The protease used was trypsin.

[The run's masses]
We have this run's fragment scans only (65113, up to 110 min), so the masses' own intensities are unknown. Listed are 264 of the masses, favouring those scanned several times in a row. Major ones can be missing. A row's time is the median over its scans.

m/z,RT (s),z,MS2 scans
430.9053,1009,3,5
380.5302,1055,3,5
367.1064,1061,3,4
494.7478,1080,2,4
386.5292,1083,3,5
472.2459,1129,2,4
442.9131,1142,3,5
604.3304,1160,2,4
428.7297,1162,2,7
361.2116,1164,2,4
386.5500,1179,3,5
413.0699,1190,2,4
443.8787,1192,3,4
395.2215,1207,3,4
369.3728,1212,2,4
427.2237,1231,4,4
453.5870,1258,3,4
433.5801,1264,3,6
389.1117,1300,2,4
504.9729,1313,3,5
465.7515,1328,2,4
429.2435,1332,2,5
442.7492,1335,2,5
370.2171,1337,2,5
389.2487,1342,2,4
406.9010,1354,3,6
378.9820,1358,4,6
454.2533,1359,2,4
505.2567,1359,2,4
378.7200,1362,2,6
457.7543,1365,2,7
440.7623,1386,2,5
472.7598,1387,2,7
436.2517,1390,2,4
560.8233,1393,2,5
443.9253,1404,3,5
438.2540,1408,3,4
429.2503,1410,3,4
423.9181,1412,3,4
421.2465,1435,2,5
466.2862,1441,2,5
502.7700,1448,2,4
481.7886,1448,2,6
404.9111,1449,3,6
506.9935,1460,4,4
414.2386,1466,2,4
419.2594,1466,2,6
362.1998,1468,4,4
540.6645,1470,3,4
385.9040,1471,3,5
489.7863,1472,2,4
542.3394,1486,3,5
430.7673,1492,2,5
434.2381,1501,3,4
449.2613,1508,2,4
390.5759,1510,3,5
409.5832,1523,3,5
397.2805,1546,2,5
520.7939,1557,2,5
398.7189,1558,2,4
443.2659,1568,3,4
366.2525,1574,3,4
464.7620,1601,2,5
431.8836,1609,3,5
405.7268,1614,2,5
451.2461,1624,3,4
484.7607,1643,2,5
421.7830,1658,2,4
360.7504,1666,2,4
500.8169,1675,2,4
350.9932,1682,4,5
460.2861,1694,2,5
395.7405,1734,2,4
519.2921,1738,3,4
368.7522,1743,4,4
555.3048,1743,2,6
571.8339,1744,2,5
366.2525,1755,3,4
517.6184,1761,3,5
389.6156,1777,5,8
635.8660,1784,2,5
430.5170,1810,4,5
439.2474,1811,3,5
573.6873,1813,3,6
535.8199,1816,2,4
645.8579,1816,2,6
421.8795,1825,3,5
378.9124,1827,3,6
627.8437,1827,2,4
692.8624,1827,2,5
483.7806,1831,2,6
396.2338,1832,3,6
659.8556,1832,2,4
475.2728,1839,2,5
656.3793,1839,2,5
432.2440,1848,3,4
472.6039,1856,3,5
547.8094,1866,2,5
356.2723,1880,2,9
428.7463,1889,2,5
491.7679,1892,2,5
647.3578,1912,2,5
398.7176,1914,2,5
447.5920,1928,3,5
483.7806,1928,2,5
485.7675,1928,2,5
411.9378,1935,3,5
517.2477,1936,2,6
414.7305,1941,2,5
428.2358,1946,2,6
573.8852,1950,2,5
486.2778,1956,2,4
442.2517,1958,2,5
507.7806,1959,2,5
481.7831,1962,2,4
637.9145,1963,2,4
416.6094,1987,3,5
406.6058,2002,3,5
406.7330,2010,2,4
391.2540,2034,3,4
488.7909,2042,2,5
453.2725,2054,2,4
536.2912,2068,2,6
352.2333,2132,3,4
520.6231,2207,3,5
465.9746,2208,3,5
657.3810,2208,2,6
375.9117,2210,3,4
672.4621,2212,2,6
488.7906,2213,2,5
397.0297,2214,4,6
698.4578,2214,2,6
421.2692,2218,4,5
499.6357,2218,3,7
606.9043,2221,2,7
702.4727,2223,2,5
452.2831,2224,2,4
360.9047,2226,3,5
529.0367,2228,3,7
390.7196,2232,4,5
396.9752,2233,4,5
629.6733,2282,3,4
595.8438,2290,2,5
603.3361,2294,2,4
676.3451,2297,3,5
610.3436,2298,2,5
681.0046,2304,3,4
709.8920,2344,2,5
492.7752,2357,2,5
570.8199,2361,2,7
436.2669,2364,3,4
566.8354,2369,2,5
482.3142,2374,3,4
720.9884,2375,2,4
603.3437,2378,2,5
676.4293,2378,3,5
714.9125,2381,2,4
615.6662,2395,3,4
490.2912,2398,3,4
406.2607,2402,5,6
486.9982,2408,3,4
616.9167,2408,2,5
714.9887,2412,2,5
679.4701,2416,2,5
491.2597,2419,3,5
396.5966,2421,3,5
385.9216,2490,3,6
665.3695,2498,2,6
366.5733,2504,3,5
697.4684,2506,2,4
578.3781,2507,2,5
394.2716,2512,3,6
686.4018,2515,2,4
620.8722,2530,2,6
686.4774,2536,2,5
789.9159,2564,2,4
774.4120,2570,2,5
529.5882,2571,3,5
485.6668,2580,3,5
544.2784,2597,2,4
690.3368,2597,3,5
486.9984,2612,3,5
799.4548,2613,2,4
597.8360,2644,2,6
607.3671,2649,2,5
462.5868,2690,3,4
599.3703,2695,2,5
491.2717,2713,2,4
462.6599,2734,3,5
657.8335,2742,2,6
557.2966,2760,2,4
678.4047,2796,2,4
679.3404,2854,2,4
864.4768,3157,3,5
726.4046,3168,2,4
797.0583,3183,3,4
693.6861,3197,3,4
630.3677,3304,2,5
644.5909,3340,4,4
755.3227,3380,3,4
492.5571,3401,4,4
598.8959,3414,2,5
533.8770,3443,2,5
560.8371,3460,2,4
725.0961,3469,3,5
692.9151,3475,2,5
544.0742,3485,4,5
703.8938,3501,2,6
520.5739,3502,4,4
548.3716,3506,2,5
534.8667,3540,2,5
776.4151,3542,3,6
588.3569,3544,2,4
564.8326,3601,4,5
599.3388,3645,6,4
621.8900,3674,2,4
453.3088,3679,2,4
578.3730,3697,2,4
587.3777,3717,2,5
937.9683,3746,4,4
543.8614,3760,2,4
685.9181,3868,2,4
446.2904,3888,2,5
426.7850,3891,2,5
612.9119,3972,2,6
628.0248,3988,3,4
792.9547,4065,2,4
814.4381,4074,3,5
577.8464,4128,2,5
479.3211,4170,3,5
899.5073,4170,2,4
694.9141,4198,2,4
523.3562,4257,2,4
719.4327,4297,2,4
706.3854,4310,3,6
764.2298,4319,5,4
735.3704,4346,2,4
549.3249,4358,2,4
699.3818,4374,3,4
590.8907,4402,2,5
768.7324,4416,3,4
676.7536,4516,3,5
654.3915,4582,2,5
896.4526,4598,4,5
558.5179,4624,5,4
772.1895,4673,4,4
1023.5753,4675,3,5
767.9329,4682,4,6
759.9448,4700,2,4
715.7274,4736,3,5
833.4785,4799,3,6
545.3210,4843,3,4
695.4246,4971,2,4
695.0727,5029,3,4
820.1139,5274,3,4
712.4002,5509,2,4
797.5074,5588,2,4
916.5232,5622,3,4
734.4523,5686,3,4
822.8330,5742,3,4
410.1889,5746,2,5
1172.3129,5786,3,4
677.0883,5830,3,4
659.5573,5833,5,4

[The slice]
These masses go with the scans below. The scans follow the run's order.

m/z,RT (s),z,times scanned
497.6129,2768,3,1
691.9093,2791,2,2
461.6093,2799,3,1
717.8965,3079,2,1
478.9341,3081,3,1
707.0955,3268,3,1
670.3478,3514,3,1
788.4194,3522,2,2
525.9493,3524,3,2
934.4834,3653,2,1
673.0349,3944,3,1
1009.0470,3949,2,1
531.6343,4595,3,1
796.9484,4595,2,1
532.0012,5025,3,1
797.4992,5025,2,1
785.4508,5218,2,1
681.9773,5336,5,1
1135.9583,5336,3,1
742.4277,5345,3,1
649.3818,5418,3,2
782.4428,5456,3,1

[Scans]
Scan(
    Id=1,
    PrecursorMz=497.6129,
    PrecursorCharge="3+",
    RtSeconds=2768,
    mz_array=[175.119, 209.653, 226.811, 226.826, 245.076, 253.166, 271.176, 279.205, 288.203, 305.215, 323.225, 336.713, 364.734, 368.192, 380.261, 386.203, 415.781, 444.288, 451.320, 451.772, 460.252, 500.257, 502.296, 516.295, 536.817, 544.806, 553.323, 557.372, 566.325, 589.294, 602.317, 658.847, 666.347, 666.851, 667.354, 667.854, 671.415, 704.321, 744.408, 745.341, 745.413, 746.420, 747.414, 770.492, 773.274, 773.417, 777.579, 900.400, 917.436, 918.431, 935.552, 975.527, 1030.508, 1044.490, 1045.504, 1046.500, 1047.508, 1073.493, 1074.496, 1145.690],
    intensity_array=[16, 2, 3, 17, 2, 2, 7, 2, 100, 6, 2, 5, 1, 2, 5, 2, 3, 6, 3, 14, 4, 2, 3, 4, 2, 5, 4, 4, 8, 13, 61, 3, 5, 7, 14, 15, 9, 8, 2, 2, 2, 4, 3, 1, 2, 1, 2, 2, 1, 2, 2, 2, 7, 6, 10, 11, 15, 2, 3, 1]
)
Peaks accounted for: y1 +R = 175.119, y2 +L = 288.203, y4 +GD = 460.252, y5 +E = 589.294, y6 +D = 704.321, y8 +NV = 917.436, y9 +L = 1030.508, b5²⁺ = 451.772, b6²⁺ +E = 516.295, b7²⁺ +G = 544.806, b8²⁺ +D = 602.317, y2-NH3 = 271.176, y3-NH3 = 386.203, y8-NH3 = 900.400, b2-NH3 = 557.372, b3-NH3 = 671.415, int(DE) = 245.076, whole tag = 305.215
Assignment: [TMTpro]-RLNVDEGDLR [99%]

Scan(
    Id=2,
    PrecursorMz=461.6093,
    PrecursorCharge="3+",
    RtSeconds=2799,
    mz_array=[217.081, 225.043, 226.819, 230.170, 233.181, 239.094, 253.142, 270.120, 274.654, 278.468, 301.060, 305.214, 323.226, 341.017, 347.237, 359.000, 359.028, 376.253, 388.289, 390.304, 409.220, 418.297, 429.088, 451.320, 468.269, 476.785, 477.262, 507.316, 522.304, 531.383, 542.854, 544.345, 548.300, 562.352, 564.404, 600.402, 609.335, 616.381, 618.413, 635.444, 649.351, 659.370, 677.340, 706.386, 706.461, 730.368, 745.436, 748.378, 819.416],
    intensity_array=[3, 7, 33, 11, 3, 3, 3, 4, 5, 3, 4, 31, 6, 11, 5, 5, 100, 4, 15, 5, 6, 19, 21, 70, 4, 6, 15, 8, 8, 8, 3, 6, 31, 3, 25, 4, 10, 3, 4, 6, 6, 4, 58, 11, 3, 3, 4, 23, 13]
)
Peaks accounted for: y1 +K[TMTpro] = 451.320, y2 +I = 564.404, y3 +A = 635.444, b2 +[TMTpro]-DG = 477.262, b3 +A = 548.300, b4 +E = 677.340, b5 +A = 748.378, b6 +A = 819.416, y3-NH3 = 618.413, b5-H2O = 730.368, a4 = 649.351, whole tag = 305.214
Assignment: [TMTpro]-DGAEAAIK[TMTpro] [99%]

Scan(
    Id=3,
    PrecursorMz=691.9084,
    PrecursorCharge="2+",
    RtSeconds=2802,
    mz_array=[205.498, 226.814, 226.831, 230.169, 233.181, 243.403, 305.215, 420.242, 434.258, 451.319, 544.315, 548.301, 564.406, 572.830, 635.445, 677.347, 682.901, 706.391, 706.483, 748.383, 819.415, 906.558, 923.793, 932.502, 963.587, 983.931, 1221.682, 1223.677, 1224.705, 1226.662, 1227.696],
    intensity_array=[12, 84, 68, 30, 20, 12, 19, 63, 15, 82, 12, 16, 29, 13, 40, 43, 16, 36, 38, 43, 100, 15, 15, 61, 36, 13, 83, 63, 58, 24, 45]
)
Same neutral mass as scan 2, in a different charge state and at about the same time. Recurring here: scan 2's b3, b4, b5, b6, y1, y2 and y3.
Peaks accounted for: y1 +K[TMTpro] = 451.319, y2 +I = 564.406, y3 +A = 635.445, y4 +A = 706.483, y6 +AE = 906.558, y7 +G = 963.587, b1 +[TMTpro]-D = 420.242, b3 +GA = 548.301, b4 +E = 677.347, b5 +A = 748.383, b6 +A = 819.415, b7 +I = 932.502, p-H2O²⁺ = 682.901, whole tag = 305.215
Assignment: [TMTpro]-DGAEAAIK[TMTpro] [99%]

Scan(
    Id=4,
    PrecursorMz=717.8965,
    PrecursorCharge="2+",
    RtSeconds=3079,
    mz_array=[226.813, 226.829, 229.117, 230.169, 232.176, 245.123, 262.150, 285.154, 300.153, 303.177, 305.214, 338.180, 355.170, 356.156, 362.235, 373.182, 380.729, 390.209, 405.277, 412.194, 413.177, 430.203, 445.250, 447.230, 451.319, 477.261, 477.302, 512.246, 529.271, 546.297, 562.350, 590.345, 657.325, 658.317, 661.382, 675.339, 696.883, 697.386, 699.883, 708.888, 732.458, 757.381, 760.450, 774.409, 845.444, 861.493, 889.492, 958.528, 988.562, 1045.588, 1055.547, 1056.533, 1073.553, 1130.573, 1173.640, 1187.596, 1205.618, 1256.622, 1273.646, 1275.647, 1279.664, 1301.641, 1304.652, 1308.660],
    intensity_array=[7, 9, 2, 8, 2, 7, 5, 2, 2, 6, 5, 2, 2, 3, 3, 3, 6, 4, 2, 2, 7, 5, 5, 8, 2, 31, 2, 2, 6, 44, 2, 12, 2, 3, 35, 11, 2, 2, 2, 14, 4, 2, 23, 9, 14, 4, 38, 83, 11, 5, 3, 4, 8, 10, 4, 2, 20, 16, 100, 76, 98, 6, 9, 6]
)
Peaks accounted for: y2 +SR = 262.150, y3 +Q = 390.209, y4 +G = 447.230, y5 +V = 546.297, y6 +E = 675.339, y7 +V = 774.409, y8 +A = 845.444, y9 +L = 958.528, y10 +D = 1073.553, b1 +[TMTpro]-G = 362.235, b2 +D = 477.261, b3 +L = 590.345, b4 +A = 661.382, b5 +V = 760.450, b6 +E = 889.492, b7 +V = 988.562, b8 +G = 1045.588, b9 +Q = 1173.640, y2-NH3 = 245.123, y3-NH3 = 373.182, y4-NH3 = 430.203, y5-NH3 = 529.271, y6-H2O = 657.325, y6-NH3 = 658.317, y7-NH3 = 757.381, y10-H2O = 1055.547, y10-NH3 = 1056.533, a3 = 562.350, a5 = 732.458, a6 = 861.493, p-H2O²⁺ = 708.888, int(DL) = 229.117, int(VGQ) = 285.154, int(DLA) = 300.153, whole tag = 305.214
Assignment: [TMTpro]-GDLAVEVGQSR [99%]

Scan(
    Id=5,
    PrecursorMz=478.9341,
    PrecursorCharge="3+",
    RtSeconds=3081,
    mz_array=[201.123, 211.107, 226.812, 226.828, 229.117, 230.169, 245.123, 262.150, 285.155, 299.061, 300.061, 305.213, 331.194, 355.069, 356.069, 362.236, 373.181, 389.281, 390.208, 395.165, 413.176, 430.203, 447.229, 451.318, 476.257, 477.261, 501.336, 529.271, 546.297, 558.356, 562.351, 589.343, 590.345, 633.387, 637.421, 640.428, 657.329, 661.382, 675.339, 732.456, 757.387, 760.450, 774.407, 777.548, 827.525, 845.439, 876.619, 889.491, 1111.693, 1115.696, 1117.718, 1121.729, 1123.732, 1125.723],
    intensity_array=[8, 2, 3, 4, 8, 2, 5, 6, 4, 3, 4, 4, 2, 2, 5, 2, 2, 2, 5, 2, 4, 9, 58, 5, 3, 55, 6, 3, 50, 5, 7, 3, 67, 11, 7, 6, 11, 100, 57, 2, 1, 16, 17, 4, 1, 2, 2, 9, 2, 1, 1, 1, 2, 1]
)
Same neutral mass as scan 4, in a different charge state and at about the same time. Recurring here: that scan's b6, y2, y3, y4, y5, y6, y7 and y8.
Peaks accounted for: y2 +SR = 262.150, y3 +Q = 390.208, y4 +G = 447.229, y5 +V = 546.297, y6 +E = 675.339, y7 +V = 774.407, y8 +A = 845.439, b1 +[TMTpro]-G = 362.236, b2 +D = 477.261, b3 +L = 590.345, b4 +A = 661.382, b5 +V = 760.450, b6 +E = 889.491, y2-NH3 = 245.123, y3-NH3 = 373.181, y4-NH3 = 430.203, y5-NH3 = 529.271, y6-H2O = 657.329, y7-NH3 = 757.387, a3 = 562.351, a4 = 633.387, a5 = 732.456, int(DL-CO) = 201.123, int(DL) = 229.117, int(VGQ) = 285.155, whole tag = 305.213
Assignment: [TMTpro]-GDLAVEVGQSR [99%]

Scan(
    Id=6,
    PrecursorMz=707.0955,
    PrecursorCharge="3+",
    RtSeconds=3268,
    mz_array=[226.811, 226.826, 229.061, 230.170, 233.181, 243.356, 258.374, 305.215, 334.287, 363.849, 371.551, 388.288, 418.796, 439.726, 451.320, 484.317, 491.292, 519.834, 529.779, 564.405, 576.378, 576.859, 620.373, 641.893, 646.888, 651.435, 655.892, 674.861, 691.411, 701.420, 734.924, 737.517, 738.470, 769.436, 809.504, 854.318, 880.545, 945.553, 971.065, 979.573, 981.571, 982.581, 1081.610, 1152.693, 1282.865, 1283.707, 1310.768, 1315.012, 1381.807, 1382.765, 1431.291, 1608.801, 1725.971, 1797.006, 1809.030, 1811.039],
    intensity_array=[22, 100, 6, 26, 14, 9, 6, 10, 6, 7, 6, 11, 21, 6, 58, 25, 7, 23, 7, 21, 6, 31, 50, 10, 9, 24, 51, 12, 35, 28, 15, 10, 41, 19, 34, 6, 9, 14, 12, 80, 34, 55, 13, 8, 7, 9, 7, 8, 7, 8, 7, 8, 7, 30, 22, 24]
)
Peaks accounted for: y1 +K[TMTpro] = 451.320, y2 +L = 564.405, y3 +S = 651.435, y4 +S = 738.470, y5 +A = 809.504, y6 +A = 880.545, y8 +NS = 1081.610, y10 +MA = 1283.707, y11 +V = 1382.765, b1 +[TMTpro]-K[TMTpro] = 737.517, b2²⁺ +V = 418.796, b3²⁺ +M = 484.317, b4²⁺ +A = 519.834, b5 +N = 1152.693, b5²⁺ = 576.859, b6²⁺ +S = 620.373, b7 +A = 1310.768, b7²⁺ = 655.892, b8 +A = 1381.807, b8²⁺ = 691.411, b9²⁺ +S = 734.924, b7-H2O²⁺ = 646.888, b10-H2O²⁺ = 769.436, p-NH3³⁺ = 701.420, whole tag = 305.215
Assignment: [TMTpro]-K[TMTpro]VMANSAASSLK[TMTpro] [99%]

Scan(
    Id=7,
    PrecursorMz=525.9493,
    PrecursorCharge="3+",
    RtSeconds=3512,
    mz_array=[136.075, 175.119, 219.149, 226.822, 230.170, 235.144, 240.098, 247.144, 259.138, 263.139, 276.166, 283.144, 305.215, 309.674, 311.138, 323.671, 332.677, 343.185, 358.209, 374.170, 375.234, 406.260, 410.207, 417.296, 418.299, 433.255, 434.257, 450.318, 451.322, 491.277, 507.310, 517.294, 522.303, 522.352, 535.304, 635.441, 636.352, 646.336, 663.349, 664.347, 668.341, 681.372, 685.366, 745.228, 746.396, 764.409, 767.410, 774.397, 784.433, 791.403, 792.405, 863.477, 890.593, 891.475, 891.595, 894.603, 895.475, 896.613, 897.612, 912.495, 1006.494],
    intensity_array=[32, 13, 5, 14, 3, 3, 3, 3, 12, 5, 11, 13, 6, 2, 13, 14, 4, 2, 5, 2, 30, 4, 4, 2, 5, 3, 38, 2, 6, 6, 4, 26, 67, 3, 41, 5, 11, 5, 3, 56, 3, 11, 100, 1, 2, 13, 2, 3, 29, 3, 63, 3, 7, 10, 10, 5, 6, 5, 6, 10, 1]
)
Peaks accounted for: y1 +R = 175.119, y2 +T = 276.166, y3 +V = 375.234, y4 +F = 522.303, y5 +Y = 685.366, y5²⁺ = 343.185, y6 +V = 784.433, y7 +Q = 912.495, b1 +[TMTpro]-E = 434.257, b2 +T = 535.304, b3 +E = 664.347, b4 +Q = 792.405, b5 +V = 891.475, y2-NH3 = 259.138, y3-NH3 = 358.209, y5-NH3 = 668.341, y6-NH3 = 767.410, y7-NH3 = 895.475, b2-H2O = 517.294, b3-H2O = 646.336, b4-H2O = 774.397, a1 = 406.260, a2 = 507.310, a3 = 636.352, a4 = 764.409, a5 = 863.477, int(FV-CO) = 219.149, int(VY-CO) = 235.144, int(FV) = 247.144, int(VY) = 263.139, int(YF-CO) = 283.144, int(YF) = 311.138, int(VYF) = 410.207, Y immonium = 136.075, whole tag = 305.215
Assignment: [TMTpro]-ETEQVYFVTR [99%]

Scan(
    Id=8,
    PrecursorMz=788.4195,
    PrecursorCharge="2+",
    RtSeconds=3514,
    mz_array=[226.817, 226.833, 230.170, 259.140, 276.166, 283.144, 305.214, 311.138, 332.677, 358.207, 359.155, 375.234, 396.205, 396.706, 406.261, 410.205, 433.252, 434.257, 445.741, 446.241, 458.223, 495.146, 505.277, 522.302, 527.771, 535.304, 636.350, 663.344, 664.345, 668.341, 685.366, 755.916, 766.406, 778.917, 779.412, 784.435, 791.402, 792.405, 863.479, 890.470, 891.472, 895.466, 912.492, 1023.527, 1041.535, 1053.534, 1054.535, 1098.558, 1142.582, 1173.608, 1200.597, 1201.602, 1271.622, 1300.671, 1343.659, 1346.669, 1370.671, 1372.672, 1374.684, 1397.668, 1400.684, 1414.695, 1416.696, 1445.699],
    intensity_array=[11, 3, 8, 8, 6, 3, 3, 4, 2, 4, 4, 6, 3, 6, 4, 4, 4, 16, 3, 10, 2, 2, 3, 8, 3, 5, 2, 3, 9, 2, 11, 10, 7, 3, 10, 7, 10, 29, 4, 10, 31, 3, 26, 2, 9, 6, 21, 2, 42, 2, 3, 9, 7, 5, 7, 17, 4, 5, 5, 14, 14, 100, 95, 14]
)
The same neutral mass as scan 7, in a different charge state and at about the same time. Shared peaks include scan 7's b4, b5, y2, y3, y4, y5, y6 and y7.
Peaks accounted for: y2 +TR = 276.166, y3 +V = 375.234, y4 +F = 522.302, y5 +Y = 685.366, y6 +V = 784.435, y7 +Q = 912.492, y8 +E = 1041.535, y9 +T = 1142.582, b1 +[TMTpro]-E = 434.257, b2 +T = 535.304, b3 +E = 664.345, b4 +Q = 792.405, b5 +V = 891.472, b6 +Y = 1054.535, b7 +F = 1201.602, b8 +V = 1300.671, y2-NH3 = 259.140, y3-NH3 = 358.207, y4-NH3 = 505.277, y5-NH3 = 668.341, y7-NH3 = 895.466, y8-H2O = 1023.527, a1 = 406.261, a3 = 636.350, a5 = 863.479, a7 = 1173.608, p-H2O²⁺ = 779.412, int(YF-CO) = 283.144, int(YF) = 311.138, int(TEQ) = 359.155, int(VYF) = 410.205, int(TEQV) = 458.223, whole tag = 305.214
Assignment: [TMTpro]-ETEQVYFVTR [99%]

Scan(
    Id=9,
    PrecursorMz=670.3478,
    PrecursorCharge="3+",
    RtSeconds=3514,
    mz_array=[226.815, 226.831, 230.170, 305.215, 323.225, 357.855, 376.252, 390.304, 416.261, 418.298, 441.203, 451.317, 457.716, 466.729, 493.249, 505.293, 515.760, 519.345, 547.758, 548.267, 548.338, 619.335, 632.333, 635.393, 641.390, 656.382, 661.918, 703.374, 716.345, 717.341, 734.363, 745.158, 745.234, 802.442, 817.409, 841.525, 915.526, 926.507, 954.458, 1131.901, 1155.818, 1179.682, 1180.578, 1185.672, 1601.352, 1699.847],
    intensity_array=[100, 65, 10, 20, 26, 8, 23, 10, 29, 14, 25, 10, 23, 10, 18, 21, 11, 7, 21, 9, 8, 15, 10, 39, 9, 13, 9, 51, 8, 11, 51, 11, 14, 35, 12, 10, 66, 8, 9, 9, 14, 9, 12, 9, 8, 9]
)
Peaks accounted for: y4 = 416.261, y6 +TD = 632.333, y7 +A = 703.374, y8 +V = 802.442, y9 +L = 915.526, b1 +[TMTpro]-A = 376.252, b2 +E = 505.293, b3 +N = 619.335, b4 +D = 734.363, b4-H2O = 716.345, b4-NH3 = 717.341, whole tag = 305.215
Assignment: [TMTpro]-AENDM[Oxidation]NVLVATDVAAR [99%]

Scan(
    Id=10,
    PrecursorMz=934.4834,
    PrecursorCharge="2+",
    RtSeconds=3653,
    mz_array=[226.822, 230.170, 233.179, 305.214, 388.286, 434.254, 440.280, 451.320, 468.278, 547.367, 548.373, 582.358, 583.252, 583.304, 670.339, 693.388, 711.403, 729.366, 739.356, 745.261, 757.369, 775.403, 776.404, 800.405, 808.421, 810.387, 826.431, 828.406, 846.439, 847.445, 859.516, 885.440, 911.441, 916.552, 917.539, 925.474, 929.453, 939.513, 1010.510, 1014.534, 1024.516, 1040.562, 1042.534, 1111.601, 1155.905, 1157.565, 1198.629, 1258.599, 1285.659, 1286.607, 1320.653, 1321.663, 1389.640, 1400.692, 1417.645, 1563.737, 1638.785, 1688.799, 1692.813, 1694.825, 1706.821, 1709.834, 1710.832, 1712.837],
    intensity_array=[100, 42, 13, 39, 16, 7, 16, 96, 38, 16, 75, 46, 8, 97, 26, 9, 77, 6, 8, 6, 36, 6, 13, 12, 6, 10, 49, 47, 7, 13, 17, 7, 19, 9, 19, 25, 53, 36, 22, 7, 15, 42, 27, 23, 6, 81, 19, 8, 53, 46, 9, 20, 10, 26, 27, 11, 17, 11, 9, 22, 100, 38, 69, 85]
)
Peaks accounted for: y1 +K[TMTpro] = 451.320, y2 +M = 582.358, y3 +E = 711.403, y4 +D = 826.431, y5 +L = 939.513, y6 +T = 1040.562, y7 +A = 1111.601, y8 +S = 1198.629, y9 +S = 1285.659, y10 +D = 1400.692, b1 +[TMTpro]-Y = 468.278, b2 +D = 583.304, b3 +S = 670.339, b4 +S = 757.369, b5 +A = 828.406, b6 +T = 929.453, b7 +L = 1042.534, b8 +D = 1157.565, b9 +E = 1286.607, b10 +M = 1417.645, y3-H2O = 693.388, y4-H2O = 808.421, b4-H2O = 739.356, b6-H2O = 911.441, a1 = 440.280, a5 = 800.405, p-H2O²⁺ = 925.474, whole tag = 305.214
Assignment: [TMTpro]-YDSSATLDEMK[TMTpro] [99%]
Likely also present: [TMTpro]-EGGIDAYPVDPK[TMTpro] (2+, m/z 935.02): y2 = 548.373, b6 = 847.445, y5 = 859.516, b7 = 1010.510, b10 = 1321.663

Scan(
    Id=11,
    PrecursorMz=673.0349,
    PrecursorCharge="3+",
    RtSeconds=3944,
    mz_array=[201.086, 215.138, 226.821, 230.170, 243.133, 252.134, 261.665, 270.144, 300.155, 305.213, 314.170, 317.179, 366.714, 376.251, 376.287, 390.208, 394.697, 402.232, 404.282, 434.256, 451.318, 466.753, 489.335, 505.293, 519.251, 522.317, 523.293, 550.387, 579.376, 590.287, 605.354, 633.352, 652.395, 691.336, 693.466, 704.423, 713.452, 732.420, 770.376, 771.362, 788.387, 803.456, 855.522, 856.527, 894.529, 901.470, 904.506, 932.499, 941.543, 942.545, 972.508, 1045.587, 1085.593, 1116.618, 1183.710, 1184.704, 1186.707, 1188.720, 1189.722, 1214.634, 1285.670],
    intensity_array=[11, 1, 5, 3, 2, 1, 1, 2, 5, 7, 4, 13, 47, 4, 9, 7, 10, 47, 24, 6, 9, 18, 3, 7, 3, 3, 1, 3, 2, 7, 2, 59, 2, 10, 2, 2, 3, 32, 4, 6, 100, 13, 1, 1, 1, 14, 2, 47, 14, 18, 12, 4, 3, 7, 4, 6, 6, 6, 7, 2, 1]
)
Peaks accounted for: y3 +SQR = 390.208, y4 +E = 519.251, y5 +A = 590.287, y6 +T = 691.336, y7 +P = 788.387, y7²⁺ = 394.697, y8 +I = 901.470, y9 +A = 972.508, y10 +L = 1085.593, y11 +E = 1214.634, y12 +A = 1285.670, b1 +[TMTpro]-E = 434.256, b2 +A = 505.293, b3 +Q = 633.352, b4 +V = 732.420, b5 +A = 803.456, b6 +E = 932.499, b7 +L = 1045.587, b8 +A = 1116.618, y7-H2O = 770.376, y7-NH3 = 771.362, a3 = 605.354, a4 = 704.423, a6 = 904.506, int(AE) = 201.086, int(EL-CO) = 215.138, int(EL) = 243.133, int(PTA-H2O) = 252.134, int(PTA) = 270.144, int(VAE) = 300.155, int(AEL) = 314.170, whole tag = 305.213
Assignment: [TMTpro]-EAQVAELAIPTAESQR [99%]

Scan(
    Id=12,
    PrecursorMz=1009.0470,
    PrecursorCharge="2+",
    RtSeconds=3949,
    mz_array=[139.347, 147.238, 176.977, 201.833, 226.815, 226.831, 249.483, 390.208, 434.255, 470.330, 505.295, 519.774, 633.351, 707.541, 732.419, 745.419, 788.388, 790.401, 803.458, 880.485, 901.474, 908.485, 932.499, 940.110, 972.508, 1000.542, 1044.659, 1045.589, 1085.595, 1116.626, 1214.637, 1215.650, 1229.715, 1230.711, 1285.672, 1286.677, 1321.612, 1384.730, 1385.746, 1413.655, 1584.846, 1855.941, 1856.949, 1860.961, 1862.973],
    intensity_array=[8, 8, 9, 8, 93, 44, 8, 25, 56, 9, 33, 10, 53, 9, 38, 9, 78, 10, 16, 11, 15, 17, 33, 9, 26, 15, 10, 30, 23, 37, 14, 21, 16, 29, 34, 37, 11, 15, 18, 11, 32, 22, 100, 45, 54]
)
The same neutral mass as scan 11, in a different charge state and at about the same time. Shared peaks include that scan's b8, y3, y7, y8, y9, y10, y11 and y12.
Peaks accounted for: y3 +SQR = 390.208, y7 = 788.388, y8 +I = 901.474, y9 +A = 972.508, y10 +L = 1085.595, y11 +E = 1214.637, y12 +A = 1285.672, y13 +V = 1384.730, b1 +[TMTpro]-E = 434.255, b2 +A = 505.295, b3 +Q = 633.351, b4 +V = 732.419, b5 +A = 803.458, b6 +E = 932.499, b7 +L = 1045.589, b8 +A = 1116.626, b9 +I = 1229.715, p-NH3²⁺ = 1000.542, y11+i = 1215.650, y12+i = 1286.677, y13+i = 1385.746
Assignment: [TMTpro]-EAQVAELAIPTAESQR [99%]

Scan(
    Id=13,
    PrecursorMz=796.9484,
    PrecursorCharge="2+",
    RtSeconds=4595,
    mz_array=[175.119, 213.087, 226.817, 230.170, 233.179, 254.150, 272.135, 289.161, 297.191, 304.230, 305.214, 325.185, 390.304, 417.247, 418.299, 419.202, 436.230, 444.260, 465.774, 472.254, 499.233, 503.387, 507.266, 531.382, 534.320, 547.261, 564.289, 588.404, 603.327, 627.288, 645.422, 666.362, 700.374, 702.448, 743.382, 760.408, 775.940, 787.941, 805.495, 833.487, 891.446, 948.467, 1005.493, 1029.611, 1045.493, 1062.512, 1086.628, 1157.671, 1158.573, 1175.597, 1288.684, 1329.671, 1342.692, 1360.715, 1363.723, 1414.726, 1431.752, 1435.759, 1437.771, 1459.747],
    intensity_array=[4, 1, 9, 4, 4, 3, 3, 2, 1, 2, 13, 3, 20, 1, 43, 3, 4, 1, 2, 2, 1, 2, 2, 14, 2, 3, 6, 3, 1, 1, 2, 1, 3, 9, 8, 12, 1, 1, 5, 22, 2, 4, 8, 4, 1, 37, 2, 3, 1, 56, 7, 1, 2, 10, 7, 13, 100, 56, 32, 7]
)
Peaks accounted for: y1 +R = 175.119, y3 +GG = 289.161, y4 +F = 436.230, y5 +A = 507.266, y6 +G = 564.289, y8 +PV = 760.408, y9 +M = 891.446, y10 +G = 948.467, y11 +G = 1005.493, y12 +G = 1062.512, y13 +I = 1175.597, b1 +[TMTpro]-I = 418.299, b2 +I = 531.382, b3 +G = 588.404, b4 +G = 645.422, b5 +G = 702.448, b6 +M = 833.487, b8 +PV = 1029.611, b9 +G = 1086.628, b10 +A = 1157.671, y3-NH3 = 272.135, y4-NH3 = 419.202, y6-NH3 = 547.261, y8-NH3 = 743.382, y12-NH3 = 1045.493, y13-NH3 = 1158.573, a1 = 390.304, a2 = 503.387, a6 = 805.495, p-H2O²⁺ = 787.941, int(PVG) = 254.150, int(PVGA) = 325.185, int(PVGAF) = 472.254, whole tag = 305.214
Assignment: [TMTpro]-IIGGGMPVGAFGGR [99%]

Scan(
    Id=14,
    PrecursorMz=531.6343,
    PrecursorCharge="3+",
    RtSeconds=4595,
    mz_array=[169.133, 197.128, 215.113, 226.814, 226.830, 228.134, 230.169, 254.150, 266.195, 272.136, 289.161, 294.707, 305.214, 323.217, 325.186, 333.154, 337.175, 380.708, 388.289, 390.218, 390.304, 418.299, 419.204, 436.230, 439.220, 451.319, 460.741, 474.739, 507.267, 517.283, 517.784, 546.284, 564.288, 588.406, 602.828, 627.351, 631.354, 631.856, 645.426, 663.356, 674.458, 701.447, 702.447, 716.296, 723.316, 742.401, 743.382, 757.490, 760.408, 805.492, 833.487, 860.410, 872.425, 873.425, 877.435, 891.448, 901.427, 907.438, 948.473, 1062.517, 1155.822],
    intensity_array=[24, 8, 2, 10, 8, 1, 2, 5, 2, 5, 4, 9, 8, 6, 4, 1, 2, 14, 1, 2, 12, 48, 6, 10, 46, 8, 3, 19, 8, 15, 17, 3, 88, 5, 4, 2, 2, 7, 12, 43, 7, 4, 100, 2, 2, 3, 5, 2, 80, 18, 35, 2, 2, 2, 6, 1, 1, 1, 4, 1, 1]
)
Same neutral mass as scan 13, in a different charge state and at about the same time. The peaks in common include scan 13's y3, y4, y5, y6, y8, y9, y10 and y12.
Peaks accounted for: y3 +GGR = 289.161, y4 +F = 436.230, y5 +A = 507.267, y6 +G = 564.288, y7 +V = 663.356, y8 +P = 760.408, y8²⁺ = 380.708, y9 +M = 891.448, y10 +G = 948.473, y10²⁺ = 474.739, y12 +GG = 1062.517, b1 +[TMTpro]-I = 418.299, b3 +IG = 588.406, b4 +G = 645.426, b5 +G = 702.447, b6 +M = 833.487, y2-NH3 = 215.113, y3-NH3 = 272.136, y4-NH3 = 419.204, y8-NH3 = 743.382, a1 = 390.304, a6 = 805.492, int(PV-CO) = 169.133, int(PV) = 197.128, int(IGG) = 228.134, int(PVG) = 254.150, int(PVGA) = 325.186, int(GAFG) = 333.154, whole tag = 305.214
Assignment: [TMTpro]-IIGGGMPVGAFGGR [99%]

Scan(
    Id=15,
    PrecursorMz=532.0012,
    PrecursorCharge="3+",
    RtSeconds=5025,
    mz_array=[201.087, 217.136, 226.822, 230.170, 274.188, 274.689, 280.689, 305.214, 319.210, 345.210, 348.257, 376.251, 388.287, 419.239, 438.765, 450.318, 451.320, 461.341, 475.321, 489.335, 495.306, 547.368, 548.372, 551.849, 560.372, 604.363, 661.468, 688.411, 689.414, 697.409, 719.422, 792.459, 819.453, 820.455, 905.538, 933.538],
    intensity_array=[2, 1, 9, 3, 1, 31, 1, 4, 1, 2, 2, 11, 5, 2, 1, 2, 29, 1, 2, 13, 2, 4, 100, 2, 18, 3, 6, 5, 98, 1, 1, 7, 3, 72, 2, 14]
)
Peaks accounted for: y1 +K[TMTpro] = 451.320, y2 +P = 548.372, y2²⁺ = 274.689, b1 +[TMTpro]-A = 376.251, b2 +I = 489.335, b3 +A = 560.372, b4 +E = 689.414, b5 +M = 820.455, b6 +I = 933.538, a1 = 348.257, a2 = 461.341, a5 = 792.459, a6 = 905.538, int(AE) = 201.087, whole tag = 305.214
Assignment: [TMTpro]-AIAEMILPK[TMTpro] [99%]

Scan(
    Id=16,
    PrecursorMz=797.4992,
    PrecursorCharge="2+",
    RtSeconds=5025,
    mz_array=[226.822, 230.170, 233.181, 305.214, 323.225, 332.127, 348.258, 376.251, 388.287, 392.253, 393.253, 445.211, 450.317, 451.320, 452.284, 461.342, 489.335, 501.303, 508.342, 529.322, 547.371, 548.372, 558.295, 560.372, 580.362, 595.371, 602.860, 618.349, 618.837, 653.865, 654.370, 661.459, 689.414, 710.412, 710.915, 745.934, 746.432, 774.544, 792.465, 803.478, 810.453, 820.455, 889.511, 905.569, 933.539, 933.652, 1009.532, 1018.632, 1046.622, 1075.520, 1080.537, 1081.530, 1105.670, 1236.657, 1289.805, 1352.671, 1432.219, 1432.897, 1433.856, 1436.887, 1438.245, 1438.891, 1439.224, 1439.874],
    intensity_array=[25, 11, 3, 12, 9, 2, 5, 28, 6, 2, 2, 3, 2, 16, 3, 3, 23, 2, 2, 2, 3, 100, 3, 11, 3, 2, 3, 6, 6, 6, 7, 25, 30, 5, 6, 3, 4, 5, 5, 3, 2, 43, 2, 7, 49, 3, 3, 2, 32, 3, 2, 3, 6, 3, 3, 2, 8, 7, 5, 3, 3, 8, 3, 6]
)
The same neutral mass as scan 15, at another charge and at about the same time. The peaks in common include scan 15's b1, b2, b3, b4, b5, b6, y1 and y2.
Peaks accounted for: y1 +K[TMTpro] = 451.320, y2 +P = 548.372, y3 +L = 661.459, y4 +I = 774.544, y7 +AEM = 1105.670, b1 +[TMTpro]-A = 376.251, b2 +I = 489.335, b3 +A = 560.372, b4 +E = 689.414, b5 +M = 820.455, b6 +I = 933.539, b7 +L = 1046.622, a1 = 348.258, a2 = 461.342, a5 = 792.465, a7 = 1018.632, int(AEM) = 332.127, int(IAEM) = 445.211, whole tag = 305.214
Assignment: [TMTpro]-AIAEMILPK[TMTpro] [99%]

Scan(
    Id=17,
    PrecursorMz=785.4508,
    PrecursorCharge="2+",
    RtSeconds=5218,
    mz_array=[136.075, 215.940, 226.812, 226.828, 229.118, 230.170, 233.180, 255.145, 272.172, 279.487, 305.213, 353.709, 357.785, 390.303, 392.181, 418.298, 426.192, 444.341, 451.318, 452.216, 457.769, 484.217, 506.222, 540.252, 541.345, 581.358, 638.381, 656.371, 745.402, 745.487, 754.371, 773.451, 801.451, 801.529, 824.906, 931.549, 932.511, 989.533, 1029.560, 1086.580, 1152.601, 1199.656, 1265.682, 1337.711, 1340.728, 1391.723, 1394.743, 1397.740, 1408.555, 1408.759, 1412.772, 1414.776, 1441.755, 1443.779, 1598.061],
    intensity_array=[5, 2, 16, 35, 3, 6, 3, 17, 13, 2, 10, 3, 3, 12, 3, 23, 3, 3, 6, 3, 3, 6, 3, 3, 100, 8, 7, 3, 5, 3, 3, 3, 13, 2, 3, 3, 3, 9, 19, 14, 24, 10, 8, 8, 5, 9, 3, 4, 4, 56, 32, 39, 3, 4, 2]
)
Peaks accounted for: y2 +PR = 272.172, y5 +GLV = 541.345, y6 +D = 656.371, y8 +YL = 932.511, y9 +G = 989.533, y10 +Y = 1152.601, b1 +[TMTpro]-L = 418.298, b2 +Y = 581.358, b3 +G = 638.381, b4 +Y = 801.451, b6 +LD = 1029.560, b7 +G = 1086.580, b8 +L = 1199.656, y2-NH3 = 255.145, a1 = 390.303, a4 = 773.451, int(LD) = 229.118, int(YLD) = 392.181, Y immonium = 136.075, whole tag = 305.213
Assignment: [TMTpro]-LYGYLDGLVPR [99%]

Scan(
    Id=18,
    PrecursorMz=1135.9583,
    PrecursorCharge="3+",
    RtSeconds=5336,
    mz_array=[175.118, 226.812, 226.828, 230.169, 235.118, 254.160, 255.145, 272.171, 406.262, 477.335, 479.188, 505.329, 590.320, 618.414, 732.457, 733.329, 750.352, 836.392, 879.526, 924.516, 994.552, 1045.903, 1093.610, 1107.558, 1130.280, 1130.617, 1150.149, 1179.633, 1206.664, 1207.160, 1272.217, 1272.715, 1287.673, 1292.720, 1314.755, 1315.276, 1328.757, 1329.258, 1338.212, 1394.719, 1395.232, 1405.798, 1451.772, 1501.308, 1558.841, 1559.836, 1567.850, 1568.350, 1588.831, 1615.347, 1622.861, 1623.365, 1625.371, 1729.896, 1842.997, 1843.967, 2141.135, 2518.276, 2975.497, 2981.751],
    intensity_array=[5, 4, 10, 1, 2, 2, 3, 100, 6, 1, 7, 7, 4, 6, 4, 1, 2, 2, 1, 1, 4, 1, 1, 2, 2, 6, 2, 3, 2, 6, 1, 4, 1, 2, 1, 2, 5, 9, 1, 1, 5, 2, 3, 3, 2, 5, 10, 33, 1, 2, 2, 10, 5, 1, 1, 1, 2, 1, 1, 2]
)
Peaks accounted for: y1 +R = 175.118, y2 +P = 272.171, y6 = 750.352, y9 +PFI = 1107.558, y13 = 1558.841, y22²⁺ = 1206.664, y25²⁺ +NFD = 1394.719, b1 +[TMTpro]-T = 406.262, b2 +V = 505.329, b3 +I = 618.414, b4 +N = 732.457, b5 +F = 879.526, b6 +D = 994.552, b8 +NA = 1179.633, b9 +I = 1292.720, b10 +I = 1405.798, b15²⁺ = 924.516, b18²⁺ +PIQ = 1093.610, b19²⁺ +L = 1150.149, b21²⁺ +PF = 1272.217, b22²⁺ +I = 1328.757, b26²⁺ = 1567.850, y2-H2O = 254.160, y2-NH3 = 255.145, y6-NH3 = 733.329, a2 = 477.335, p-NH3³⁺ = 1130.280, int(PH) = 235.118, int(PHED) = 479.188, p-NH3³⁺+i = 1130.617, b22²⁺+i = 1329.258, b26²⁺+i = 1568.350
Assignment: [TMTpro]-TVINFDNAIIAAGSRPIQLPFIPHEDPR [99%]

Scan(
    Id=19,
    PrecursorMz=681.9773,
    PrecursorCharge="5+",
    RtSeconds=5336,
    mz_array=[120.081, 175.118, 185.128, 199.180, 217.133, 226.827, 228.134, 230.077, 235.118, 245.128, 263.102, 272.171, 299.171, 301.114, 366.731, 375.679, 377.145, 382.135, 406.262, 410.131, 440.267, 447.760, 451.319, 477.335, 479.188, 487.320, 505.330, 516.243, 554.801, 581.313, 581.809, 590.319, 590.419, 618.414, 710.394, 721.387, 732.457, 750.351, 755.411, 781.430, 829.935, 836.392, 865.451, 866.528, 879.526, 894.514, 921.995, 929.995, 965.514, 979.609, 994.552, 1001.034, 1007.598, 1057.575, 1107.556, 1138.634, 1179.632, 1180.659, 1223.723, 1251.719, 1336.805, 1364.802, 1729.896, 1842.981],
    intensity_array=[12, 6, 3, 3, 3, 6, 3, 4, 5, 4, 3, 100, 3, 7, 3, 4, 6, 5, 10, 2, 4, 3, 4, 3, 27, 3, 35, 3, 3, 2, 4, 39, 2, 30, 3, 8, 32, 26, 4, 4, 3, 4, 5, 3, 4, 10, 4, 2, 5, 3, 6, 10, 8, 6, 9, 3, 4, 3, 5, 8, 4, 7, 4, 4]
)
Same neutral mass as scan 18, in a different charge state and at about the same time. Shared peaks include that scan's b4, b5, b6, b8, y1, y2, y6 and y9.
Peaks accounted for: y1 +R = 175.118, y2 +P = 272.171, y4 +ED = 516.243, y6 +PH = 750.351, y6²⁺ = 375.679, y9 +PFI = 1107.556, y16²⁺ = 929.995, y17²⁺ +A = 965.514, y18²⁺ +A = 1001.034, y19²⁺ +I = 1057.575, b1 +[TMTpro]-T = 406.262, b2 +V = 505.330, b3 +I = 618.414, b4 +N = 732.457, b5 +F = 879.526, b6 +D = 994.552, b8 +NA = 1179.632, b2-H2O = 487.320, a2 = 477.335, a3 = 590.419, int(AI) = 185.128, int(PF-CO) = 217.133, int(IN) = 228.134, int(DN) = 230.077, int(PH) = 235.118, int(PF) = 245.128, int(FD) = 263.102, int(NAI) = 299.171, int(DNA) = 301.114, int(NFD) = 377.145, int(HED) = 382.135, int(PHED) = 479.188, F immonium = 120.081
Assignment: [TMTpro]-TVINFDNAIIAAGSRPIQLPFIPHEDPR [99%]

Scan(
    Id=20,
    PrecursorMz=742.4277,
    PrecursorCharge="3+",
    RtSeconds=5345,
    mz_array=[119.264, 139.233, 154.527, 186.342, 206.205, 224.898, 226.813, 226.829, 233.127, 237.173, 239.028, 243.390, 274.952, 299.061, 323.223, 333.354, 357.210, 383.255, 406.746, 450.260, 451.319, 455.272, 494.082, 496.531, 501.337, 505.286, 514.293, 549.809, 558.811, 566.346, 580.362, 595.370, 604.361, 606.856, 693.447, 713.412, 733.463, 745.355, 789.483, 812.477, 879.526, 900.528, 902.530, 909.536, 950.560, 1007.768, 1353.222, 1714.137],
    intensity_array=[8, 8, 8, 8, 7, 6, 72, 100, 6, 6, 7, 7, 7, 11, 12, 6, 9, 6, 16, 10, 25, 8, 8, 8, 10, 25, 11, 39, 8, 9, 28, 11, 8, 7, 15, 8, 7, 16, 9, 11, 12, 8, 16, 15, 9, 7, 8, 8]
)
Peaks accounted for: none
Assignment: no peptide assigned

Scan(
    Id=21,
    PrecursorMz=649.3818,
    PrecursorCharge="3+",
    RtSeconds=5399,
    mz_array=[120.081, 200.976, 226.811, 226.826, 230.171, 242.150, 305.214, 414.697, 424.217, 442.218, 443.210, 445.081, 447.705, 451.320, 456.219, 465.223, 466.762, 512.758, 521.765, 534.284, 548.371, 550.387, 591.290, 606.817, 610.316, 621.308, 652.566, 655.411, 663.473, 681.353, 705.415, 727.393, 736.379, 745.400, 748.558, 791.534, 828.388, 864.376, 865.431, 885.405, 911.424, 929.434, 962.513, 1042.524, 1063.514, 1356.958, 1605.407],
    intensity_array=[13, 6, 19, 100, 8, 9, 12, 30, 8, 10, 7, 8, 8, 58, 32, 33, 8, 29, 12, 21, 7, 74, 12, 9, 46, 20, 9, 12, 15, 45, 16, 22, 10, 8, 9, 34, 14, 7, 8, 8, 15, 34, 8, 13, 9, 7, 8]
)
Peaks accounted for: y1 +K[TMTpro] = 451.320, y2 +V = 550.387, y3 +I = 663.473, y5 +GA = 791.534, b2 +[TMTpro]-DN = 534.284, b3 +F = 681.353, b4 +M[Oxidation] = 828.388, b5 +T = 929.434, b6 +L = 1042.524, b5-H2O = 911.424, int(LGA) = 242.150, F immonium = 120.081, whole tag = 305.214
Assignment: [TMTpro]-DNFM[Oxidation]TLLGAIVK[TMTpro] [99%]

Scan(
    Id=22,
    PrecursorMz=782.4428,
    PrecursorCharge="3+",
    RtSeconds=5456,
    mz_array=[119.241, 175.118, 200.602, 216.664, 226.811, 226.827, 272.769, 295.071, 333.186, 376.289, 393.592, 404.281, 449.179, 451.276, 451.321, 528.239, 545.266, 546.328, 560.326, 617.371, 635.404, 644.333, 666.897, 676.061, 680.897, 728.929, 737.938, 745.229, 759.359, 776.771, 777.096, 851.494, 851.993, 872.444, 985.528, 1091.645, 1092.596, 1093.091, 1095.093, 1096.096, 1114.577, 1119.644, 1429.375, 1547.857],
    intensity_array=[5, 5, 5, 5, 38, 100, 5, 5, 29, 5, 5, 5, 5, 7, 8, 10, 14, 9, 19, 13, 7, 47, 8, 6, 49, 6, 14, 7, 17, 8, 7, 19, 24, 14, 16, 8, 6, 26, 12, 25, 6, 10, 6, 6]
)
Peaks accounted for: y1 +R = 175.118, y3 +SA = 333.186, y5 +PD = 545.266, y6 +V = 644.333, y7 +D = 759.359, y8 +L = 872.444, y9 +L = 985.528, b5²⁺ = 451.276, b7 +AF = 1119.644, b7²⁺ = 560.326, b9²⁺ +IQ = 680.897, b12²⁺ +LLD = 851.494, y5-NH3 = 528.239, b10-NH3²⁺ = 728.929, a7 = 1091.645, p-NH3³⁺ = 776.771, b12²⁺+i = 851.993
Assignment: [TMTpro]-TRPLEAFIQLLDVPDSAR [99%]

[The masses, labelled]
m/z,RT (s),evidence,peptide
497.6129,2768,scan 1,[TMTpro]-RLNVDEGDLR
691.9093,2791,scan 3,[TMTpro]-DGAEAAIK[TMTpro]
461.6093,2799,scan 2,[TMTpro]-DGAEAAIK[TMTpro]
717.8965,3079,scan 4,[TMTpro]-GDLAVEVGQSR
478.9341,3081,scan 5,[TMTpro]-GDLAVEVGQSR
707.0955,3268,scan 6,[TMTpro]-K[TMTpro]VMANSAASSLK[TMTpro]
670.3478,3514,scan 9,[TMTpro]-AENDM[Oxidation]NVLVATDVAAR
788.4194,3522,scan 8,[TMTpro]-ETEQVYFVTR
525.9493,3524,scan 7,[TMTpro]-ETEQVYFVTR
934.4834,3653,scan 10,[TMTpro]-YDSSATLDEMK[TMTpro]
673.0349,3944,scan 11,[TMTpro]-EAQVAELAIPTAESQR
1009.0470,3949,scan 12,[TMTpro]-EAQVAELAIPTAESQR
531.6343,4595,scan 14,[TMTpro]-IIGGGMPVGAFGGR
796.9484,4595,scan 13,[TMTpro]-IIGGGMPVGAFGGR
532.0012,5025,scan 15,[TMTpro]-AIAEMILPK[TMTpro]
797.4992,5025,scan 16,[TMTpro]-AIAEMILPK[TMTpro]
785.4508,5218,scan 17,[TMTpro]-LYGYLDGLVPR
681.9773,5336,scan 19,[TMTpro]-TVINFDNAIIAAGSRPIQLPFIPHEDPR
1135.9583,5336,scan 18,[TMTpro]-TVINFDNAIIAAGSRPIQLPFIPHEDPR
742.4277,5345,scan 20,no label
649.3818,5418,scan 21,[TMTpro]-DNFM[Oxidation]TLLGAIVK[TMTpro]
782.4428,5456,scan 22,[TMTpro]-TRPLEAFIQLLDVPDSAR